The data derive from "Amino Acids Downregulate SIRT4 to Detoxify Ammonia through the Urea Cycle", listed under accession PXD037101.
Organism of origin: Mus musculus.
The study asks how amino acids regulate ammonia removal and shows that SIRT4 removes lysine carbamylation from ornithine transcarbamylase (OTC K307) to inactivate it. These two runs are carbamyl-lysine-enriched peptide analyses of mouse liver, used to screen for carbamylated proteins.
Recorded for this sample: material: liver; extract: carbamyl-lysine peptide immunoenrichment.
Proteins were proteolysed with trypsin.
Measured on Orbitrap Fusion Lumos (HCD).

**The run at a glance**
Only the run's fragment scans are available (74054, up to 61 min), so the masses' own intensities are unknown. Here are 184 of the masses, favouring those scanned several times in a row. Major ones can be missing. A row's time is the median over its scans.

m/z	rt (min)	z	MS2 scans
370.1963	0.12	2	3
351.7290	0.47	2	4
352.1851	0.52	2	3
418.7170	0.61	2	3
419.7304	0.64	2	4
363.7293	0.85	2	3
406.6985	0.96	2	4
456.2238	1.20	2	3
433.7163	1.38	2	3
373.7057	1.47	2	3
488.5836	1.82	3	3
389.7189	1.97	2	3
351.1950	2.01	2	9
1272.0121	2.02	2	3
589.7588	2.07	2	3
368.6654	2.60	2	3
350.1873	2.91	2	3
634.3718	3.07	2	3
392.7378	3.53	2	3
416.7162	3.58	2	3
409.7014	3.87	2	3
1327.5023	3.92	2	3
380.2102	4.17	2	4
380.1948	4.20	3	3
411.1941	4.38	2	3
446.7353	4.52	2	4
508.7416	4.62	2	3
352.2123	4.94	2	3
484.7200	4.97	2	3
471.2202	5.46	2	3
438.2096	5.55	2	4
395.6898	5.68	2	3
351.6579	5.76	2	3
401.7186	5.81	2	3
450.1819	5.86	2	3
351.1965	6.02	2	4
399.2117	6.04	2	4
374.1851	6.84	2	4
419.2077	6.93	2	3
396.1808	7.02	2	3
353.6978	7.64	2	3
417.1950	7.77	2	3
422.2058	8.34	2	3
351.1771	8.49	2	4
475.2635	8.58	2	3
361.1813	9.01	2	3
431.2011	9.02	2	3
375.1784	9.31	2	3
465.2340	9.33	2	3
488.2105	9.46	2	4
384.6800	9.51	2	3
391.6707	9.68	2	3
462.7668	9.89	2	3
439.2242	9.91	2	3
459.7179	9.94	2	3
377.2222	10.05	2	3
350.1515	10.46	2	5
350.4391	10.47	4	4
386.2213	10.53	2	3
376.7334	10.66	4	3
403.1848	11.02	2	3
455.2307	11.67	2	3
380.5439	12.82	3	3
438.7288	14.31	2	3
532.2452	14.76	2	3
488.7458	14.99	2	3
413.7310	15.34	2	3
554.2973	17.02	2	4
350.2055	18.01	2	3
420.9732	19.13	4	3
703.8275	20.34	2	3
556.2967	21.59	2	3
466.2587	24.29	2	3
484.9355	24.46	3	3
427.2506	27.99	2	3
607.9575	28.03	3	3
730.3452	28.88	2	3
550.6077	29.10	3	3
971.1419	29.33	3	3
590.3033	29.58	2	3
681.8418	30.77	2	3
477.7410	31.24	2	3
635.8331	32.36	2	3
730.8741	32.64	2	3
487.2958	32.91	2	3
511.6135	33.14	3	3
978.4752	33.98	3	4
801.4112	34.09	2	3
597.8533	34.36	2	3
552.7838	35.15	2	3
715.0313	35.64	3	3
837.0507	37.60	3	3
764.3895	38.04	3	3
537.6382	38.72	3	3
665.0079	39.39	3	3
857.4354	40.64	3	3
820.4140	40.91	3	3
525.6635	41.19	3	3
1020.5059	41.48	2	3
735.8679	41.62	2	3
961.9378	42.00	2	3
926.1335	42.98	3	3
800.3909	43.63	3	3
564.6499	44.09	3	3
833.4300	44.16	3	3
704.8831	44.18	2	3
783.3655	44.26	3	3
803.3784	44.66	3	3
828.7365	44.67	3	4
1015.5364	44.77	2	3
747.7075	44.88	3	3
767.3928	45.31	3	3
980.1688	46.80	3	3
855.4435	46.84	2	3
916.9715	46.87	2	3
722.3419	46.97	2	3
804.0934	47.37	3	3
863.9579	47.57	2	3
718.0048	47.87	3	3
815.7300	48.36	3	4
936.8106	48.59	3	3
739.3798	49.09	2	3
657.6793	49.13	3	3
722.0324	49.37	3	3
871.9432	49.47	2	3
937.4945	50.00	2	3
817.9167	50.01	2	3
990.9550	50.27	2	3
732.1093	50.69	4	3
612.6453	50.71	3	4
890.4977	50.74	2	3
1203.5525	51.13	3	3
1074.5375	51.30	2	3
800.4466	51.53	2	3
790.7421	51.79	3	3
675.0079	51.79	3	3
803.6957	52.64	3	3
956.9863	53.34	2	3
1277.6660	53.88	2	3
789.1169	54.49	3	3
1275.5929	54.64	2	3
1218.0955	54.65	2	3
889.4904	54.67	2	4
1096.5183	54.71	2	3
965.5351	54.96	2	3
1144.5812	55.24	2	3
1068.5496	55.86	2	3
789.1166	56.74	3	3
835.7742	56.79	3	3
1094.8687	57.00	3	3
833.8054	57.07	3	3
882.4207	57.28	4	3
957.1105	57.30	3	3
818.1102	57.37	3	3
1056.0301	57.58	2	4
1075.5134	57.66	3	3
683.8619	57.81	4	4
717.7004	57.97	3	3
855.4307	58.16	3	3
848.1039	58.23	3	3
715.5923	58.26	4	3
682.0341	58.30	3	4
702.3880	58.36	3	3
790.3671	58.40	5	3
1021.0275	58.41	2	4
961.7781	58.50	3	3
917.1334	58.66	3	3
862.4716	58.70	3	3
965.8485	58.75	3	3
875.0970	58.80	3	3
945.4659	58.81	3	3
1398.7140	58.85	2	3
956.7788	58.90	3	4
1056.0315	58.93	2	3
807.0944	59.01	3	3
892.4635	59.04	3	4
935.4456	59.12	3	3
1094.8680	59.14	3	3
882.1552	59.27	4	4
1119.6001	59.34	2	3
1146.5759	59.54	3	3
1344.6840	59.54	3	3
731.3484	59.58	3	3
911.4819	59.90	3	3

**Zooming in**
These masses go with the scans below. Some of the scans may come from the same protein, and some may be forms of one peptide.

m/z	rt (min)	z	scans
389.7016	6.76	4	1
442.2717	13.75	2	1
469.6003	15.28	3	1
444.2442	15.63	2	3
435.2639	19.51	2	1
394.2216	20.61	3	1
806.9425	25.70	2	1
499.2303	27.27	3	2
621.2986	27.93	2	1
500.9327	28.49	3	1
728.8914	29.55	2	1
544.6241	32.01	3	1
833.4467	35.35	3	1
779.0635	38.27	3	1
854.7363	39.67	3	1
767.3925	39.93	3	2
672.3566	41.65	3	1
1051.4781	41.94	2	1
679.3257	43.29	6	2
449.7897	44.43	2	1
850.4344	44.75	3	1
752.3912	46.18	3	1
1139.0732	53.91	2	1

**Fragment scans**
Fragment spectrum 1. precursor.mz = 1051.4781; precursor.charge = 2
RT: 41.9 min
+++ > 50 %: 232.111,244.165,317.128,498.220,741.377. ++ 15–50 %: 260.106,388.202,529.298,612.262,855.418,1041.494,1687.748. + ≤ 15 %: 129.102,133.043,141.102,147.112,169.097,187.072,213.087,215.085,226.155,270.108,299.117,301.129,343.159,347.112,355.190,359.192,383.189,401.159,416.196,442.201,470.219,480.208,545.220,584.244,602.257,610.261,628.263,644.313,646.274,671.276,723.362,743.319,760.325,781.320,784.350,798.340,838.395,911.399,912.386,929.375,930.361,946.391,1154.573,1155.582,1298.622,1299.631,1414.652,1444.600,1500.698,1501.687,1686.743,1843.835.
Interpretation: C[+57.0215]VGVGESDGSIWNPDGIDPK
Assignment confidence: 0.99
Source protein: Glutamate dehydrogenase 1, mitochondrial (Glud1, P26443)
Peaks accounted for: y(1)-H2O = 129.102 | a(1) = 133.043 | y(1) = 147.112 | internal GE = 187.072 | internal PD = 213.087 | y(2)-H2O = 226.155 | a(2) = 232.111 | y(2) = 244.165 | b(2) = 260.106 | internal PDG = 270.108 | b(3)-H2O = 299.117 | internal WN = 301.129 | b(3) = 317.128 | internal GVGE = 343.159 | y(3) = 359.192 | internal PDGI = 383.189 | a(4) = 388.202 | b(4) = 416.196 | internal PDGID = 498.220 | y(5) = 529.298 | b(6)-H2O = 584.244 | b(6) = 602.257 | y(6) = 644.313 | b(7)-H2O = 671.276 | y(7)-H2O = 723.362 | y(7) = 741.377 | y(8)-NH3 = 838.395 | y(8) = 855.418 | b(10)-H2O = 930.361 | y(9) = 1041.494 | y(10) = 1154.573 | y(10) isotope = 1155.582 | y(12) = 1298.622 | y(12) isotope = 1299.631 | y(14) = 1500.698 | y(16) = 1686.743

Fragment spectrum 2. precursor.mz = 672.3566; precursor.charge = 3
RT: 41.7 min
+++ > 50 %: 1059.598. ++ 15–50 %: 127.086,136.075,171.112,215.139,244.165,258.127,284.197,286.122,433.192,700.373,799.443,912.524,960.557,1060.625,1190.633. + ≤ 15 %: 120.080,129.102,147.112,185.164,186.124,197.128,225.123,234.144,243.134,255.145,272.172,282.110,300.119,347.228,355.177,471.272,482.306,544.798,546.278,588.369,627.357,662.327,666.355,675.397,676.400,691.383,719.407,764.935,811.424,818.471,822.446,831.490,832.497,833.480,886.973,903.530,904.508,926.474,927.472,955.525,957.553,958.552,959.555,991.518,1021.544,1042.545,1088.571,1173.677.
Interpretation: ELEDFK[+57.0215]LQHGSILGFPK
Assignment confidence: 0.30
Lower-ranked matches: another sequence or form 0.70
Source protein: Glutamate dehydrogenase 1, mitochondrial (Glud1, P26443), if the peptide is right
Peaks accounted for: immonium F = 120.080 | y(1)-H2O = 129.102 | y(1) = 147.112 | a(2) = 215.139 | b(2)-H2O = 225.123 | b(2) = 243.134 | y(2) = 244.165 | b(11)-H2O^2+ = 662.327 | prec-H2O^3+ = 666.355 | y(13)^2+ = 764.935 | y(8) = 818.471 | y(14)^2+ = 822.446 | y(15)^2+ = 886.973 | b(16)-NH3^2+ = 926.474 | y(9) = 955.525

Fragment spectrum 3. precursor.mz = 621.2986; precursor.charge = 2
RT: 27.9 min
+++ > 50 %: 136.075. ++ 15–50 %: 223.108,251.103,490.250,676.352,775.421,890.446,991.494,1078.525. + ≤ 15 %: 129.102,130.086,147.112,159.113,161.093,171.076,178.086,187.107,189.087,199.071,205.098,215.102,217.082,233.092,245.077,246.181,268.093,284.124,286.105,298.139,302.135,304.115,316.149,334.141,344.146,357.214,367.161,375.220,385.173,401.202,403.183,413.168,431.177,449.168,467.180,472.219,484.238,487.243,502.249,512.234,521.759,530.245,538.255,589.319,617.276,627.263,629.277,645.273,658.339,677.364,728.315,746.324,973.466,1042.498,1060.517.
Interpretation: YSTDVSVDEVK
Assignment confidence: 0.99
Source protein: Glutamate dehydrogenase 1, mitochondrial (Glud1, P26443)
Peaks accounted for: y(1)-H2O = 129.102 | y(1)-NH3 = 130.086 | immonium Y = 136.075 | y(1) = 147.112 | internal VS-CO = 159.113 | internal ST-CO = 161.093 | internal ST-H2O = 171.076 | internal VS = 187.107 | internal ST = 189.087 | internal TD-H2O = 199.071 | internal DV = 215.102 | internal TD = 217.082 | a(2) = 223.108 | b(2)-H2O = 233.092 | internal DE = 245.077 | y(2) = 246.181 | b(2) = 251.103 | internal DVS-H2O = 284.124 | internal STD-H2O = 286.105 | internal TDV-H2O = 298.139 | internal DVS = 302.135 | internal STD = 304.115 | internal TDV = 316.149 | b(3)-H2O = 334.141 | internal VDE = 344.146 | y(3)-H2O = 357.214 | y(3) = 375.220 | internal DVSV = 401.202 | internal STDV = 403.183 | internal SVDE = 431.177 | b(4)-H2O = 449.168 | b(4) = 467.180 | y(9)-H2O^2+ = 487.243 | y(4) = 490.250 | y(5) = 589.319 | y(6)-H2O = 658.339 | y(6) = 676.352 | y(7) = 775.421 | y(8) = 890.446 | y(9) = 991.494 | y(10)-H2O = 1060.517 | y(10) = 1078.525

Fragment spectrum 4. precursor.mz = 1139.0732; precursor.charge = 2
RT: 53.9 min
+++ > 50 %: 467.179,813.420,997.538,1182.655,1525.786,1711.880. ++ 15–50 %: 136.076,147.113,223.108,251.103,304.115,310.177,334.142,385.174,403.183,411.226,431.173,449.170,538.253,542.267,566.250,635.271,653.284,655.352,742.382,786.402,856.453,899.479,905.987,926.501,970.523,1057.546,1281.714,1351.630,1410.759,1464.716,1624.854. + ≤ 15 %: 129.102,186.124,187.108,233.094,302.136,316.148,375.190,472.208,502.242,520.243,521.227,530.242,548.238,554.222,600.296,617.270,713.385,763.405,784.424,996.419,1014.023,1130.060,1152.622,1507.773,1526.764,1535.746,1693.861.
Against scan 3, the neutral mass is about 1035.55 Da heavier. Recurring here: scan 3's b(2), b(4) and y(1). Shifted by that mass: that scan's y(2) to 1281.714 (y(11) here), y(3) to 1410.759 (y(12) here), y(4) to 1525.786 (y(13) here), y(5) to 1624.854 (y(14) here), y(6) to 1711.880 (y(15) here).
Interpretation: YSTDVSVDEVK[+57.0215]ALASLMTYK
Assignment confidence: 0.90
Source protein: Glutamate dehydrogenase 1, mitochondrial (Glud1, P26443)
Peaks accounted for: y(1)-H2O = 129.102 | immonium Y = 136.076 | y(1) = 147.113 | internal VS = 187.108 | a(2) = 223.108 | b(2)-H2O = 233.094 | b(2) = 251.103 | internal DVS = 302.136 | internal STD = 304.115 | y(2) = 310.177 | internal TDV = 316.148 | b(3)-H2O = 334.142 | internal STDV = 403.183 | y(3) = 411.226 | b(4)-H2O = 449.170 | b(4) = 467.179 | a(5) = 538.253 | y(4) = 542.267 | b(5)-H2O = 548.238 | b(5) = 566.250 | b(6)-H2O = 635.271 | b(6) = 653.284 | y(5) = 655.352 | y(6) = 742.382 | y(13)^2+ = 763.405 | y(7) = 813.420 | y(15)^2+ = 856.453 | y(16)^2+ = 905.987 | y(8) = 926.501 | b(9) = 996.419 | y(9) = 997.538 | y(18)^2+ = 1014.023 | y(19)^2+ = 1057.546 | prec-H2O^2+ = 1130.060 | y(10) = 1182.655 | y(11) = 1281.714 | b(12) = 1351.630 | y(12) = 1410.759 | b(13) = 1464.716 | y(13)-H2O = 1507.773 | y(13) = 1525.786 | b(14) = 1535.746 | y(14) = 1624.854 | y(15)-H2O = 1693.861 | y(15) = 1711.880

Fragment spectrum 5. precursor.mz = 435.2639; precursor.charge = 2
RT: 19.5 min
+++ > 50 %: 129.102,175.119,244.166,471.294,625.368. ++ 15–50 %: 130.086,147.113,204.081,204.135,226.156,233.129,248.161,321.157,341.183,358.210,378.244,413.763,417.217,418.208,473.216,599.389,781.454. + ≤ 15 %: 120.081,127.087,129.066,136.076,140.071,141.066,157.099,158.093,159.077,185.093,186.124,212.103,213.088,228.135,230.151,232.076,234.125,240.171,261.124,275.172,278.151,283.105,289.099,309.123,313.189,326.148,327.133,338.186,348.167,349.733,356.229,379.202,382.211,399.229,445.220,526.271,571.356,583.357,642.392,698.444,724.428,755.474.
Interpretation: unidentified

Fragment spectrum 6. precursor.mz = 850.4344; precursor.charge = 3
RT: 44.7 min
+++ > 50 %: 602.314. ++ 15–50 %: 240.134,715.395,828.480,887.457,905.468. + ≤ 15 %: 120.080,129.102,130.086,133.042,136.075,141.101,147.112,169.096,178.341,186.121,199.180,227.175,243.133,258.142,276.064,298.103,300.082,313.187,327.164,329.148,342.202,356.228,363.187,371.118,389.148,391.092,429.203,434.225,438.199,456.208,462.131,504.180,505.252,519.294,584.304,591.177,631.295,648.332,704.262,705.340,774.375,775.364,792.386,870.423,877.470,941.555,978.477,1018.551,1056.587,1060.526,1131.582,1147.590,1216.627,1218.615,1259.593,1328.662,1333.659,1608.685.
Interpretation: AK[+57.0215]VYEGSILEADC[+57.0215]DILIPAASEK
Assignment confidence: 0.55
Lower-ranked matches: [+57.0215]-AKVYEGSILEADC[+57.0215]DILIPAASEK 0.20; another sequence or form 0.25
Source protein: Glutamate dehydrogenase 1, mitochondrial (Glud1, P26443), if the peptide is right
Peaks accounted for, assuming the first: b(2)-H2O^2+ = 120.080 | y(1)-H2O = 129.102 | y(1)-NH3 = 130.086 | immonium C(cam) = 133.042 | immonium Y = 136.075 | internal PA-CO = 141.101 | y(1) = 147.112 | internal PA = 169.096 | internal IL-CO = 199.180 | internal IL = 227.175 | b(2)-NH3 = 240.134 | internal LE = 243.133 | y(2)-H2O = 258.142 | internal DC[+57.0215] = 276.064 | internal PAAS = 327.164 | internal DIL = 342.202 | b(3) = 356.228 | y(3) = 363.187 | internal C[+57.0215]DI = 389.148 | internal DC[+57.0215]D = 391.092 | y(4) = 434.225 | internal PAASE = 456.208 | b(4) = 519.294 | y(6)-H2O = 584.304 | y(6) = 602.314 | b(5) = 648.332 | y(7) = 715.395 | b(7)-H2O = 774.375 | b(7)-NH3 = 775.364 | b(7) = 792.386 | y(8) = 828.480 | a(8) = 877.470 | b(8)-H2O = 887.457 | b(8) = 905.468 | y(9) = 941.555 | b(9) = 1018.551 | y(10) = 1056.587 | b(10) = 1147.590 | y(11) = 1216.627 | b(12) = 1333.659

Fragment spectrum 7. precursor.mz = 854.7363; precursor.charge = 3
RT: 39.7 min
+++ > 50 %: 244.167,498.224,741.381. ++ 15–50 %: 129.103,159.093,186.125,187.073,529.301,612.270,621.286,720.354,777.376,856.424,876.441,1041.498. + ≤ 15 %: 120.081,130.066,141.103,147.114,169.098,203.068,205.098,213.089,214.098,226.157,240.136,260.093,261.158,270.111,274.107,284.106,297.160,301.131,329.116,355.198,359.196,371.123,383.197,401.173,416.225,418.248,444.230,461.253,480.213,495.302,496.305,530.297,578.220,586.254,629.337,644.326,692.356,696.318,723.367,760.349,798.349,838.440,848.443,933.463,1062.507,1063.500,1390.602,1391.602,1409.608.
Relative to scan 1, the neutral mass is about 460.25 Da heavier. The peaks in common include scan 1's y(1), y(2), y(3), y(5), y(6), y(7) and y(9). Shifted by that mass: that scan's b(2) to 720.354 (b(6) here), b(3) to 777.376 (b(7) here), b(4) to 876.441 (b(8) here), b(6) to 1062.507 (b(10) here).
Interpretation: FGAK[+57.0215]C[+57.0215]VGVGESDGSIWNPDGIDPK
Assignment confidence: 0.70
Lower-ranked matches: [+57.0215]-FGAKC[+57.0215]VGVGESDGSIWNPDGIDPK 0.05; another sequence or form 0.25
Source protein: Glutamate dehydrogenase 1, mitochondrial (Glud1, P26443), if the peptide is right
Peaks accounted for, assuming the first: immonium F = 120.081 | y(1)-H2O = 129.103 | y(1) = 147.114 | immonium W = 159.093 | internal GE = 187.073 | internal SD = 203.068 | b(2) = 205.098 | internal PD = 213.089 | y(2)-H2O = 226.157 | y(2) = 244.167 | internal PDG = 270.111 | internal GES = 274.107 | internal WN = 301.131 | y(3) = 359.196 | internal PDGI = 383.197 | b(4)-NH3 = 444.230 | b(4) = 461.253 | internal PDGID = 498.224 | y(5) = 529.301 | b(5) = 621.286 | y(6) = 644.326 | a(6) = 692.356 | b(6) = 720.354 | y(7)-H2O = 723.367 | y(7) = 741.381 | b(7)-NH3 = 760.349 | b(7) = 777.376 | a(8) = 848.443 | b(8) = 876.441 | b(9) = 933.463 | y(9) = 1041.498 | b(10) = 1062.507 | b(14)-H2O = 1390.602 | b(14)-NH3 = 1391.602

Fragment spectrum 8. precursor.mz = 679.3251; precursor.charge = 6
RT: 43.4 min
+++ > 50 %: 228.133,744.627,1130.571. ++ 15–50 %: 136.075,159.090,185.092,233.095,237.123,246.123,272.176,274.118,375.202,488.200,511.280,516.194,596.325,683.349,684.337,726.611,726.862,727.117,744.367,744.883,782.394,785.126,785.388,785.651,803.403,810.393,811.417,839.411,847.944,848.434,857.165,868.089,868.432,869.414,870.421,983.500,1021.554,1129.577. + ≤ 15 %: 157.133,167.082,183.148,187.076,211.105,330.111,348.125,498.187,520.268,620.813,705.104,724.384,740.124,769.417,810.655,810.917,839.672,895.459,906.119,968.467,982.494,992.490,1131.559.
Interpretation: EMSWIADTYASTIGHYDINAHAC[+57.0215]VTGK[+57.0215]PISQGGIHGR
Assignment confidence: 0.35
Lower-ranked matches: another sequence or form 0.65
Source protein: Glutamate dehydrogenase 1, mitochondrial (Glud1, P26443), if the peptide is right
Peaks accounted for: immonium Y = 136.075 | immonium W = 159.090 | internal GGI = 228.133 | a(2) = 233.095 | b(3)-H2O = 330.111 | b(3) = 348.125 | y(10)^2+ = 511.280 | b(4)-H2O = 516.194 | y(6) = 596.325 | y(7) = 724.384 | y(22)^3+ = 803.403 | y(8) = 811.417 | y(16)^2+ = 847.944 | y(24)^3+ = 868.089 | y(10) = 1021.554

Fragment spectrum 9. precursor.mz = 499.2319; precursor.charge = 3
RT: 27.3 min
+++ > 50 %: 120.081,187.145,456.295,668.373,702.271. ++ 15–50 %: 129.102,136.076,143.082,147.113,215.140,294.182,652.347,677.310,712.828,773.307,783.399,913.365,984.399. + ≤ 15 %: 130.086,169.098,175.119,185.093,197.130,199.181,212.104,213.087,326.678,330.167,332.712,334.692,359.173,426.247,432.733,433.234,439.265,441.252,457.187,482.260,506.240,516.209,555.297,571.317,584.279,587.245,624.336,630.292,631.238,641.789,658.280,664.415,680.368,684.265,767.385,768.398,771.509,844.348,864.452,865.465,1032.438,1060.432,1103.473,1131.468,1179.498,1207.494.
Interpretation: AAADREDDPNFFK
Assignment confidence: 0.99
Source protein: Glutamate dehydrogenase 1, mitochondrial (Glud1, P26443)
Peaks accounted for: immonium F = 120.081 | y(1)-H2O = 129.102 | y(1)-NH3 = 130.086 | b(2) = 143.082 | y(1) = 147.113 | y(2) = 294.182 | y(5)^2+ = 326.678 | internal PNF = 359.173 | y(3) = 441.252 | internal PNFF = 506.240 | internal DRED = 516.209 | y(4) = 555.297 | y(9)^2+ = 584.279 | y(10)^2+ = 641.789 | y(5) = 652.347 | y(11)^2+ = 677.310 | y(12)^2+ = 712.828 | y(6) = 767.385 | b(8) = 844.348

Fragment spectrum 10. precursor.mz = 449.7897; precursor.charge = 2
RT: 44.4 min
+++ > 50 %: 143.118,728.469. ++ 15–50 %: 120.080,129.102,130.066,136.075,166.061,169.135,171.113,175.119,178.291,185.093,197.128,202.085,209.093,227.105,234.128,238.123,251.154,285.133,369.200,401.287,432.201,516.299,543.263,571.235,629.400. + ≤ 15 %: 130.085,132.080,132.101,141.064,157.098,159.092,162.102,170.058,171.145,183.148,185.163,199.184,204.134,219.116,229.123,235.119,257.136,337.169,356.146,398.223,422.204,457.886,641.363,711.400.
Interpretation: AVVLDLLR
Assignment confidence: 0.45
Lower-ranked matches: another sequence or form 0.55
Source protein: Acetyl-CoA carboxylase 2 (Acacb, E9Q4Z2), if the peptide is right
Peaks accounted for: a(2) = 143.118 | b(2) = 171.113 | y(1) = 175.119 | y(3) = 401.287 | y(5) = 629.400 | y(6) = 728.469

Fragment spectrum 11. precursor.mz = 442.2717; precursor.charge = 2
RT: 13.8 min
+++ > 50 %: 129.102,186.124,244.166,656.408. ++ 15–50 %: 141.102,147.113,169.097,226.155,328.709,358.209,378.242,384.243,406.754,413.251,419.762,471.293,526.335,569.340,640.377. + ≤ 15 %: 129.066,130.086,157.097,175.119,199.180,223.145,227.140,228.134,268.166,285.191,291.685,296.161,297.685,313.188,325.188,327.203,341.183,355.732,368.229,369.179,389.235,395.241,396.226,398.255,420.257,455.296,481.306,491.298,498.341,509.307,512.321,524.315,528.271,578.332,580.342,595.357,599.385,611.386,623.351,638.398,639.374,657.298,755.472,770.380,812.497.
Interpretation: AGVK[+57.0215]INPK
Assignment confidence: 0.90
Source protein: Glutamate dehydrogenase 1, mitochondrial (Glud1, P26443)
Peaks accounted for: b(2) = 129.066 | y(1)-H2O = 129.102 | y(1)-NH3 = 130.086 | y(1) = 147.113 | internal GV = 157.097 | y(2)-H2O = 226.155 | y(2)-NH3 = 227.140 | b(3) = 228.134 | y(2) = 244.166 | internal VK[+57.0215] = 285.191 | internal INP = 325.188 | y(5)^2+ = 328.709 | y(3)-NH3 = 341.183 | y(3) = 358.209 | y(6)^2+ = 378.242 | b(4)-H2O = 395.241 | b(4)-NH3 = 396.226 | y(7)^2+ = 406.754 | b(4) = 413.251 | internal GVK[+57.0215]I = 455.296 | y(4) = 471.293 | a(5) = 498.341 | b(5)-NH3 = 509.307 | internal VK[+57.0215]IN = 512.321 | b(5) = 526.335 | b(6)-NH3 = 623.351 | b(6) = 640.377 | y(5) = 656.408 | y(6) = 755.472 | y(7) = 812.497

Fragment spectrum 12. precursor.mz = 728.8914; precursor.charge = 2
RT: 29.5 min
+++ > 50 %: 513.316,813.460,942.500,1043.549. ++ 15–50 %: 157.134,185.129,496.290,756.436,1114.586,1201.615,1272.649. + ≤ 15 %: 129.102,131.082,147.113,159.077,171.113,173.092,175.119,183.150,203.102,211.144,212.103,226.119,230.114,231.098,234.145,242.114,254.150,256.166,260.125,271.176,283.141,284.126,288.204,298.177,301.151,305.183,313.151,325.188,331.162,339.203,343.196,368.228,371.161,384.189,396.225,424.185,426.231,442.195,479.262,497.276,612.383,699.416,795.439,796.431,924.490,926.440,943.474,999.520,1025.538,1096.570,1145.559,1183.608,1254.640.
Interpretation: AIASATEGGSVPQIR
Assignment confidence: 0.99
Source protein: Apoptosis-inducing factor 1, mitochondrial (Aifm1, Q9Z0X1)
Peaks accounted for: internal AS-CO = 131.082 | a(2) = 157.134 | internal AS = 159.077 | internal AT = 173.092 | y(1) = 175.119 | b(2) = 185.129 | internal TE-CO = 203.102 | internal ASA-H2O = 212.103 | internal PQ = 226.119 | internal ASA = 230.114 | internal TE = 231.098 | internal SAT-H2O = 242.114 | b(3) = 256.166 | internal SAT = 260.125 | y(2)-NH3 = 271.176 | y(2) = 288.204 | internal GGSV = 301.151 | b(4)-H2O = 325.188 | internal ASAT = 331.162 | internal PQI = 339.203 | b(4) = 343.196 | b(5)-H2O = 396.225 | y(4)-NH3 = 496.290 | b(6)-H2O = 497.276 | y(4) = 513.316 | y(5) = 612.383 | y(6) = 699.416 | y(7) = 756.436 | y(8)-NH3 = 796.431 | y(8) = 813.460 | y(9)-H2O = 924.490 | y(9) = 942.500 | y(10)-H2O = 1025.538 | y(10) = 1043.549 | y(11)-H2O = 1096.570 | y(11) = 1114.586 | y(12)-H2O = 1183.608 | y(12) = 1201.615 | y(13)-H2O = 1254.640 | y(13) = 1272.649

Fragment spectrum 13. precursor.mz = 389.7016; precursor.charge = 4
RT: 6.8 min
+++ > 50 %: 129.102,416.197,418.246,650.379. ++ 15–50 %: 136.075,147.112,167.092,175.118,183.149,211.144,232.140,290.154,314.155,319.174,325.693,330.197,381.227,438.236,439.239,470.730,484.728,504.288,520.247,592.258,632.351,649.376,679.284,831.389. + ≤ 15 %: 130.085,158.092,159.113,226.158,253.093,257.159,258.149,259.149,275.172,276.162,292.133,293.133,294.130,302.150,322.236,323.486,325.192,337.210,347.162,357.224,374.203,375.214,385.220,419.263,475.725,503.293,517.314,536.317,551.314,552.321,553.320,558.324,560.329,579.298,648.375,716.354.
Interpretation: RVEH[+57.0215]HDHAVVSGR
Assignment confidence: 0.55
Lower-ranked matches: [+57.0215]-RVEHHDHAVVSGR 0.15; another sequence or form 0.30
Source protein: Apoptosis-inducing factor 1, mitochondrial (Aifm1, Q9Z0X1), if the peptide is right
Peaks accounted for, assuming the first: y(1)-NH3 = 158.092 | y(1) = 175.118 | y(2) = 232.140 | b(4)^2+ = 290.154 | y(3)-NH3 = 302.150 | y(3) = 319.174 | b(7)^3+ = 323.486 | b(8)^3+ = 347.162 | a(3) = 357.224 | b(3) = 385.220 | b(6)^2+ = 416.197 | y(4) = 418.246 | b(7)-H2O^2+ = 475.725 | b(7)^2+ = 484.728 | y(5) = 517.314 | b(8)^2+ = 520.247 | b(4) = 579.298 | b(5) = 716.354 | b(6) = 831.389

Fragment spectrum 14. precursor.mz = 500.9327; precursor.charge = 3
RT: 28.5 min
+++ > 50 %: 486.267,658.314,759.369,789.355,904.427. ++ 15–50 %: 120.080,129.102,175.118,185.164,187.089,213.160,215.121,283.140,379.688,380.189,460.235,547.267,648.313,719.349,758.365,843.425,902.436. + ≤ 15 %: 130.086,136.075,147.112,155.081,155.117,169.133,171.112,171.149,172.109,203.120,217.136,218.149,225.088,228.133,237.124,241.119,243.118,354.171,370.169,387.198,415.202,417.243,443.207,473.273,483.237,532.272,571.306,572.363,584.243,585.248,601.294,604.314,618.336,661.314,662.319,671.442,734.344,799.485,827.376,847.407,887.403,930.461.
Interpretation: VMGLGLSPEEK[+57.0215]QR
Assignment confidence: 0.40
Lower-ranked matches: another sequence or form 0.60
Source protein: Apoptosis-inducing factor 1, mitochondrial (Aifm1, Q9Z0X1), if the peptide is right
Peaks accounted for: y(1) = 175.118 | a(2) = 203.120 | y(6) = 843.425 | y(7) = 930.461

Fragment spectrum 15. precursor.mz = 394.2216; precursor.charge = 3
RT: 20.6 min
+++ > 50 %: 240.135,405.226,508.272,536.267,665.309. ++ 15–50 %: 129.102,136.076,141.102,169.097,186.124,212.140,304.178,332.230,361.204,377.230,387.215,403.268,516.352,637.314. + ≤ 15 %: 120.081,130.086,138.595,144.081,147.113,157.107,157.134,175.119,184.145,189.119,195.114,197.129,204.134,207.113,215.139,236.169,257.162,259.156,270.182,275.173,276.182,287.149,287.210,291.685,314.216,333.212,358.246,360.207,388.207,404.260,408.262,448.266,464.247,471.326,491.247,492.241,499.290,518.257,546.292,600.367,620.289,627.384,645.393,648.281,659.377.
Interpretation: RFTMELAK[+57.0215]K
Assignment confidence: 0.70
Lower-ranked matches: another sequence or form 0.30
Source protein: Glutamate dehydrogenase 1, mitochondrial (Glud1, P26443), if the peptide is right
Peaks accounted for: immonium F = 120.081 | y(1)-H2O = 129.102 | y(1)-NH3 = 130.086 | b(2)-NH3^2+ = 144.081 | y(1) = 147.113 | internal AK[+57.0215] = 257.162 | a(2) = 276.182 | b(2)-NH3 = 287.149 | b(2) = 304.178 | y(2) = 332.230 | a(3) = 377.230 | b(3)-H2O = 387.215 | y(3) = 403.268 | b(3) = 405.226 | internal ELAK[+57.0215] = 499.290 | a(4) = 508.272 | y(4) = 516.352 | b(4)-H2O = 518.257 | b(4) = 536.267 | y(5)-H2O = 627.384 | a(5) = 637.314 | y(5) = 645.393 | b(5)-NH3 = 648.281 | b(5) = 665.309

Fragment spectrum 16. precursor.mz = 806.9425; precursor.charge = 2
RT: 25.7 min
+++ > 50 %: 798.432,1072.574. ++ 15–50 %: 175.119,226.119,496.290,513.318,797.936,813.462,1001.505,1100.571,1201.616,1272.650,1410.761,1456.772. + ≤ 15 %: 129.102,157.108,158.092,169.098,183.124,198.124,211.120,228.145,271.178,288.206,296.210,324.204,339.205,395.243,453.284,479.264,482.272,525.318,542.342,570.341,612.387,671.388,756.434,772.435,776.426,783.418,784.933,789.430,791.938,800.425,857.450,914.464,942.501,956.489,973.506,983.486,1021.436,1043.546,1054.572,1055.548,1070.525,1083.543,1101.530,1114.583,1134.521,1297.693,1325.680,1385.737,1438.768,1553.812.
Against scan 12, the neutral mass is about 156.10 Da heavier. Shared peaks include that scan's y(5), y(7), y(8), y(9), y(10), y(11), y(12) and y(13).
Interpretation: RAIASATEGGSVPQIR
Assignment confidence: 0.99
Source protein: Apoptosis-inducing factor 1, mitochondrial (Aifm1, Q9Z0X1)
Peaks accounted for: y(1)-H2O = 157.108 | y(1)-NH3 = 158.092 | y(1) = 175.119 | internal PQ-CO = 198.124 | b(2)-NH3 = 211.120 | internal PQ = 226.119 | b(2) = 228.145 | y(2)-NH3 = 271.178 | y(2) = 288.206 | b(3)-NH3 = 324.204 | internal PQI = 339.205 | b(4)-NH3 = 395.243 | b(5)-NH3 = 482.272 | y(4)-NH3 = 496.290 | y(4) = 513.318 | a(6) = 542.342 | b(6) = 570.341 | y(5) = 612.387 | b(7) = 671.388 | y(7) = 756.434 | a(8) = 772.435 | prec-H2O^2+ = 797.936 | prec-NH3^2+ = 798.432 | b(8) = 800.425 | y(8) = 813.462 | b(9) = 857.450 | b(10) = 914.464 | y(9) = 942.501 | a(11) = 973.506 | b(11)-H2O = 983.486 | b(11) = 1001.505 | y(10) = 1043.546 | a(12) = 1072.574 | b(12)-NH3 = 1083.543 | b(12) = 1100.571 | y(11) = 1114.583 | y(12) = 1201.616 | y(13) = 1272.650 | a(14) = 1297.693 | b(14) = 1325.680 | y(14) = 1385.737 | b(15) = 1438.768 | y(15) = 1456.772

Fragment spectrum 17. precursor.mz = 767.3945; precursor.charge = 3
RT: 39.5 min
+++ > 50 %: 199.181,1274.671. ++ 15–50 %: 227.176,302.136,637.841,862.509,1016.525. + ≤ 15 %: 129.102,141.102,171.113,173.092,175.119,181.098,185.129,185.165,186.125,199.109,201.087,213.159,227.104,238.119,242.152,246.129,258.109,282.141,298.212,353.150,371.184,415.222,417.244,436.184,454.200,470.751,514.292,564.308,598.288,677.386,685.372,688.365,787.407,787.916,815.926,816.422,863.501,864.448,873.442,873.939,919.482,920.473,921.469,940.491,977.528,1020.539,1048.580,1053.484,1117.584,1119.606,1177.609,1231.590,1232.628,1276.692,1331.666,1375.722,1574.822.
Interpretation: IIAEGANGPTTPEADK[+58.0055]IFLER
Assignment confidence: 0.75
Lower-ranked matches: another sequence or form 0.25
Source protein: Glutamate dehydrogenase 1, mitochondrial (Glud1, P26443), if the peptide is right
Peaks accounted for: y(1) = 175.119 | a(2) = 199.181 | b(2) = 227.176 | internal AEG = 258.109 | b(3) = 298.212 | internal DK[+58.0055]I = 415.222 | y(3) = 417.244 | y(4) = 564.308 | y(5) = 677.386 | y(13)^2+ = 787.916 | y(14)^2+ = 816.422 | y(6) = 863.501 | y(15)-H2O^2+ = 864.448 | y(15)^2+ = 873.442 | y(15)^2+ isotope = 873.939 | y(13) = 1574.822

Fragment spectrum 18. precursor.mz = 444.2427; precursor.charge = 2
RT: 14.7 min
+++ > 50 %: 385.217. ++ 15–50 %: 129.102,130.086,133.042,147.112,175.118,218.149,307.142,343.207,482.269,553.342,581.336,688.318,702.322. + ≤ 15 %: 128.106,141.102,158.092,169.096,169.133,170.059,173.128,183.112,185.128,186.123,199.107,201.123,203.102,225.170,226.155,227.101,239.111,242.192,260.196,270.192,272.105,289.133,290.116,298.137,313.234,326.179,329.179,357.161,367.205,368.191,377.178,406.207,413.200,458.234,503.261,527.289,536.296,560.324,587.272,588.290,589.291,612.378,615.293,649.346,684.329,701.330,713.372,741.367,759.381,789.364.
Interpretation: RIDPVC[+57.0215]K
Assignment confidence: 0.99
Source protein: Acetyl-CoA carboxylase 2 (Acacb, E9Q4Z2)
Peaks accounted for: y(1)-H2O = 129.102 | y(1)-NH3 = 130.086 | immonium C(cam) = 133.042 | y(1) = 147.112 | a(2) = 242.192 | b(2) = 270.192 | y(2)-H2O = 289.133 | y(2)-NH3 = 290.116 | y(2) = 307.142 | b(3)-H2O = 367.205 | b(3)-NH3 = 368.191 | b(3) = 385.217 | y(3) = 406.207 | b(4) = 482.269 | y(4) = 503.261 | a(5) = 553.342 | b(5) = 581.336 | a(6) = 713.372 | b(6) = 741.367
Looks chimeric with: VTTEDPAR/2 at m/z 444.72, with y(1) = 175.118 | b(2) = 201.123 | y(3) = 343.207 | y(4) = 458.234 | y(5) = 587.272 | y(6) = 688.318 | y(7) = 789.364

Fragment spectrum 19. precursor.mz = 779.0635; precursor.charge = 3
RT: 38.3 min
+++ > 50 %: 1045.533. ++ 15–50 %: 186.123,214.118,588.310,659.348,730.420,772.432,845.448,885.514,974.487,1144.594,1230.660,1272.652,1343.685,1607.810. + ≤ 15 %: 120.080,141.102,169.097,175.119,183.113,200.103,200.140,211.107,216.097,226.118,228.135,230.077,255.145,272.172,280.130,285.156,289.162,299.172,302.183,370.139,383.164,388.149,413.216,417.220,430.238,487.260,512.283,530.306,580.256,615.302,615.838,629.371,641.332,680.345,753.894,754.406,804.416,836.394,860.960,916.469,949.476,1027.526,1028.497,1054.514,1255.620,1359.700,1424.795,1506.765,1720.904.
Interpretation: LNDGSQITFEK[+57.0215]C[+57.0215]LIATGGTPR
Assignment confidence: 0.90
Source protein: Apoptosis-inducing factor 1, mitochondrial (Aifm1, Q9Z0X1)
Peaks accounted for: immonium F = 120.080 | y(1) = 175.119 | a(2) = 200.140 | b(2)-NH3 = 211.107 | internal SQ = 216.097 | b(2) = 228.135 | internal ND = 230.077 | y(2)-NH3 = 255.145 | y(2) = 272.172 | b(4)-NH3 = 383.164 | internal DGSQ = 388.149 | y(4)-NH3 = 413.216 | y(4) = 430.238 | y(5) = 487.260 | y(6) = 588.310 | y(11)^2+ = 615.838 | y(7)-H2O = 641.332 | y(7) = 659.348 | y(12)^2+ = 680.345 | y(13)^2+ = 753.894 | y(8)-H2O = 754.406 | y(8) = 772.432 | y(14)^2+ = 804.416 | y(15)^2+ = 860.960 | y(9) = 885.514 | y(16)-NH3^2+ = 916.469 | y(10)-H2O = 1027.526 | y(10) = 1045.533 | y(19)^2+ = 1054.514 | y(11) = 1230.660 | y(12) = 1359.700 | y(13) = 1506.765 | y(14) = 1607.810 | y(15) = 1720.904

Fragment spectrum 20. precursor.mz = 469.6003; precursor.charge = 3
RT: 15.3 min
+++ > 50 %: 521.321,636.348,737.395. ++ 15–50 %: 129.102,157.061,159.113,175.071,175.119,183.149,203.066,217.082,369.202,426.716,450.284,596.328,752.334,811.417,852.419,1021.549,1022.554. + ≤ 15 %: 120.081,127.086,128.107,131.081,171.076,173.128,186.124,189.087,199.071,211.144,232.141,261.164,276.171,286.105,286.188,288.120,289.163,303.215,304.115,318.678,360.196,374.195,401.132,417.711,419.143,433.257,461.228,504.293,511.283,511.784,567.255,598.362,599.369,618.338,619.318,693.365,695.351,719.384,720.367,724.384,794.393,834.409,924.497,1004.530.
Interpretation: VTGKPISQGGIHGR
Assignment confidence: 0.99
Source protein: Glutamate dehydrogenase 1, mitochondrial (Glud1, P26443)
Peaks accounted for: a(2) = 173.128 | y(1) = 175.119 | y(2) = 232.141 | y(3) = 369.202 | y(10)^2+ = 511.283 | y(10)^2+ isotope = 511.784 | y(6) = 596.328 | y(7) = 724.384 | y(8)-NH3 = 794.393 | y(8) = 811.417 | y(9) = 924.497 | y(10)-NH3 = 1004.530 | y(10) = 1021.549 | y(10) isotope = 1022.554

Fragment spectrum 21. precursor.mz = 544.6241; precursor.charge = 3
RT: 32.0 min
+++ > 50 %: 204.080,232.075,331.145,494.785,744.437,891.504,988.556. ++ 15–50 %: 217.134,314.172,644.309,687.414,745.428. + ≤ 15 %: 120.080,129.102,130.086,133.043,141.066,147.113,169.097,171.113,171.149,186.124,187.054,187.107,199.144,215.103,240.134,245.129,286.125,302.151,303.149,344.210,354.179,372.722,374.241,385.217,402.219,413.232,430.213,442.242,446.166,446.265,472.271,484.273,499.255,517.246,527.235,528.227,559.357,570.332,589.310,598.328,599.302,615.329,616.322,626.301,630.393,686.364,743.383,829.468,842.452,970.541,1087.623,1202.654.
Interpretation: C[+57.0215]AVVDVPFGGAK[+57.0215]AGVK
Assignment confidence: 0.90
Source protein: Glutamate dehydrogenase 1, mitochondrial (Glud1, P26443)
Peaks accounted for: immonium F = 120.080 | y(1)-H2O = 129.102 | y(1)-NH3 = 130.086 | a(1) = 133.043 | y(1) = 147.113 | internal AV = 171.113 | internal VV-CO = 171.149 | internal VD-CO = 187.107 | internal VV = 199.144 | a(2) = 204.080 | internal VD = 215.103 | internal PF-CO = 217.134 | b(2) = 232.075 | internal PF = 245.129 | internal PFG = 302.151 | a(3) = 303.149 | internal VVD = 314.172 | b(3) = 331.145 | y(7)^2+ = 344.210 | y(8)^2+ = 372.722 | y(4) = 374.241 | internal GAK[+57.0215]A = 385.217 | a(4) = 402.219 | b(4) = 430.213 | y(10)^2+ = 494.785 | b(5)-H2O = 527.235 | y(5) = 559.357 | internal PFGGAK[+57.0215] = 615.329 | b(6)-H2O = 626.301 | y(6) = 630.393 | b(6) = 644.309 | y(7) = 687.414 | b(15)^2+ = 743.383 | y(8) = 744.437 | y(9) = 891.504 | y(10) = 988.556 | y(11) = 1087.623 | y(12) = 1202.654

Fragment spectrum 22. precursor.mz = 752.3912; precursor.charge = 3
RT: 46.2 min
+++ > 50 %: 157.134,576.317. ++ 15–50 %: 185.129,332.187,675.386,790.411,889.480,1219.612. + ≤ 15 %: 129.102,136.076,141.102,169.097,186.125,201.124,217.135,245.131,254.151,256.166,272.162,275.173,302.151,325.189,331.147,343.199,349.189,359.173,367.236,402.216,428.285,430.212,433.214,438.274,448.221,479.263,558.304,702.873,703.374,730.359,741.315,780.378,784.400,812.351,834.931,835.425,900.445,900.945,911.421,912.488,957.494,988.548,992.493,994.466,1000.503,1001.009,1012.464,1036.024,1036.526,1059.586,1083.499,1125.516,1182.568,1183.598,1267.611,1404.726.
Interpretation: ALASLMTYK[+57.0215]C[+57.0215]AVVDVPFGGAK
Assignment confidence: 0.90
Source protein: Glutamate dehydrogenase 1, mitochondrial (Glud1, P26443)
Peaks accounted for: y(1)-H2O = 129.102 | immonium Y = 136.076 | a(2) = 157.134 | b(2) = 185.129 | y(2)-NH3 = 201.124 | internal LM = 245.131 | internal LAS-H2O = 254.151 | b(3) = 256.166 | internal LAS = 272.162 | y(3) = 275.173 | internal PFG = 302.151 | b(4)-H2O = 325.189 | internal C[+57.0215]AV = 331.147 | b(4) = 343.199 | internal YK[+57.0215] = 349.189 | internal PFGG = 359.173 | internal C[+57.0215]AVV = 430.212 | internal SLMT = 433.214 | b(5)-H2O = 438.274 | y(5) = 479.263 | y(6) = 576.317 | y(7) = 675.386 | y(13)^2+ = 702.873 | y(13)^2+ isotope = 703.374 | y(14)^2+ = 784.400 | y(8) = 790.411 | y(15)^2+ = 834.931 | y(9) = 889.480 | y(16)^2+ = 900.445 | y(16)^2+ isotope = 900.945 | y(10) = 988.548 | y(18)^2+ = 1000.503 | y(18)^2+ isotope = 1001.009 | y(19)^2+ = 1036.024 | y(19)^2+ isotope = 1036.526 | y(11) = 1059.586 | y(12) = 1219.612 | b(11) = 1267.611 | y(13) = 1404.726

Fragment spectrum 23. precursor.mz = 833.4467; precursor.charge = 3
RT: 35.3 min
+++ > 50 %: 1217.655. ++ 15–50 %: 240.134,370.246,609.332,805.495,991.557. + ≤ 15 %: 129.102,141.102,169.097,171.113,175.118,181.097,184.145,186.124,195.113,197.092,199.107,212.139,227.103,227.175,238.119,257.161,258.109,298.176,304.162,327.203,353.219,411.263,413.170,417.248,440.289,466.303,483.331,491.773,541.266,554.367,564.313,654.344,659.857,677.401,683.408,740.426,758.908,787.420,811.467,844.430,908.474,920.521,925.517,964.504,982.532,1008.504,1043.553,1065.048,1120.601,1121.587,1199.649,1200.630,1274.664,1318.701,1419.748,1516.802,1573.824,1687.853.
Interpretation: AK[+57.0215]IIAEGANGPTTPEADKIFLER
Assignment confidence: 0.40
Lower-ranked matches: [+57.0215]-AKIIAEGANGPTTPEADKIFLER 0.35; another sequence or form 0.25
Source protein: Glutamate dehydrogenase 1, mitochondrial (Glud1, P26443), if the peptide is right
Peaks accounted for, assuming the first: internal PT-CO = 171.113 | y(1) = 175.118 | internal PT-H2O = 181.097 | internal PT = 199.107 | internal PE = 227.103 | internal II = 227.175 | b(2)-NH3 = 240.134 | b(2) = 257.161 | internal AEG = 258.109 | y(2) = 304.162 | b(3)-NH3 = 353.219 | b(3) = 370.246 | internal PEAD = 413.170 | y(3) = 417.248 | b(4)-NH3 = 466.303 | b(4) = 483.331 | b(10)^2+ = 491.773 | internal PEADK = 541.266 | b(5) = 554.367 | y(4) = 564.313 | y(10)^2+ = 609.332 | internal PEADKI = 654.344 | y(11)^2+ = 659.857 | y(5) = 677.401 | b(6) = 683.408 | b(7) = 740.426 | y(13)^2+ = 758.908 | y(14)^2+ = 787.420 | y(6) = 805.495 | b(8) = 811.467 | y(15)^2+ = 844.430 | y(17)^2+ = 908.474 | y(7) = 920.521 | b(9) = 925.517 | b(10) = 982.532 | y(8) = 991.557 | y(19)^2+ = 1008.504 | y(20)^2+ = 1065.048 | y(9) = 1120.601 | y(21)^2+ = 1121.587 | y(10)-H2O = 1199.649 | y(10)-NH3 = 1200.630 | y(10) = 1217.655 | y(11) = 1318.701 | y(12) = 1419.748 | y(13) = 1516.802 | y(14) = 1573.824 | y(15) = 1687.853

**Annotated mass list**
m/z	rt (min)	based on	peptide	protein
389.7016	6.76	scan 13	RVEH[+57.0215]HDHAVVSGR (uncertain)	Aifm1, if the peptide is right
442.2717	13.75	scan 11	AGVK[+57.0215]INPK	Glud1
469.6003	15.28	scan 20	VTGKPISQGGIHGR	Glud1
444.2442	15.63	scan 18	RIDPVC[+57.0215]K	Acacb
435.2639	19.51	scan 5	unknown	-
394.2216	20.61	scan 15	RFTMELAK[+57.0215]K (uncertain)	Glud1, if the peptide is right
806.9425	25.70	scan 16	RAIASATEGGSVPQIR	Aifm1
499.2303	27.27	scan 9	AAADREDDPNFFK	Glud1
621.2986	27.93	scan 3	YSTDVSVDEVK	Glud1
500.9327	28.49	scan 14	VMGLGLSPEEK[+57.0215]QR (only a guess)	Aifm1, if the peptide is right
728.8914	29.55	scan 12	AIASATEGGSVPQIR	Aifm1
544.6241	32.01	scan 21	C[+57.0215]AVVDVPFGGAK[+57.0215]AGVK	Glud1
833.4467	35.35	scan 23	AK[+57.0215]IIAEGANGPTTPEADKIFLER (only a guess)	Glud1, if the peptide is right
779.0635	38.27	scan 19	LNDGSQITFEK[+57.0215]C[+57.0215]LIATGGTPR	Aifm1
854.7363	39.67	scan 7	FGAK[+57.0215]C[+57.0215]VGVGESDGSIWNPDGIDPK (uncertain)	Glud1, if the peptide is right
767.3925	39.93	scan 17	IIAEGANGPTTPEADK[+58.0055]IFLER (uncertain)	Glud1, if the peptide is right
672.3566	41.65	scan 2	ELEDFK[+57.0215]LQHGSILGFPK (only a guess)	Glud1, if the peptide is right
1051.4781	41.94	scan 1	C[+57.0215]VGVGESDGSIWNPDGIDPK	Glud1
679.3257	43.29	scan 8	EMSWIADTYASTIGHYDINAHAC[+57.0215]VTGK[+57.0215]PISQGGIHGR (only a guess)	Glud1, if the peptide is right
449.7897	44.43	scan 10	AVVLDLLR (only a guess)	Acacb, if the peptide is right
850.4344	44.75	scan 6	AK[+57.0215]VYEGSILEADC[+57.0215]DILIPAASEK (uncertain)	Glud1, if the peptide is right
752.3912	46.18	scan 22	ALASLMTYK[+57.0215]C[+57.0215]AVVDVPFGGAK	Glud1
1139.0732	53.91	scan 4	YSTDVSVDEVK[+57.0215]ALASLMTYK	Glud1

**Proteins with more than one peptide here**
- Scans 1, 3, 4, 9, 11, 20, 21 and 22: 8 peptides of Glutamate dehydrogenase 1, mitochondrial (Glud1, P26443). These scans cover residues 56-68, 152-191, 255-268 and 327-346 of its 558 residues. Scans 2, 6, 7, 8, 15, 17 and 23 may belong here too.
- Scans 12, 16 and 19: 3 peptides of Apoptosis-inducing factor 1, mitochondrial (Aifm1, Q9Z0X1). These scans cover residues 111-126 and 244-264 of its 612 residues. Scans 13 and 14 may belong here too.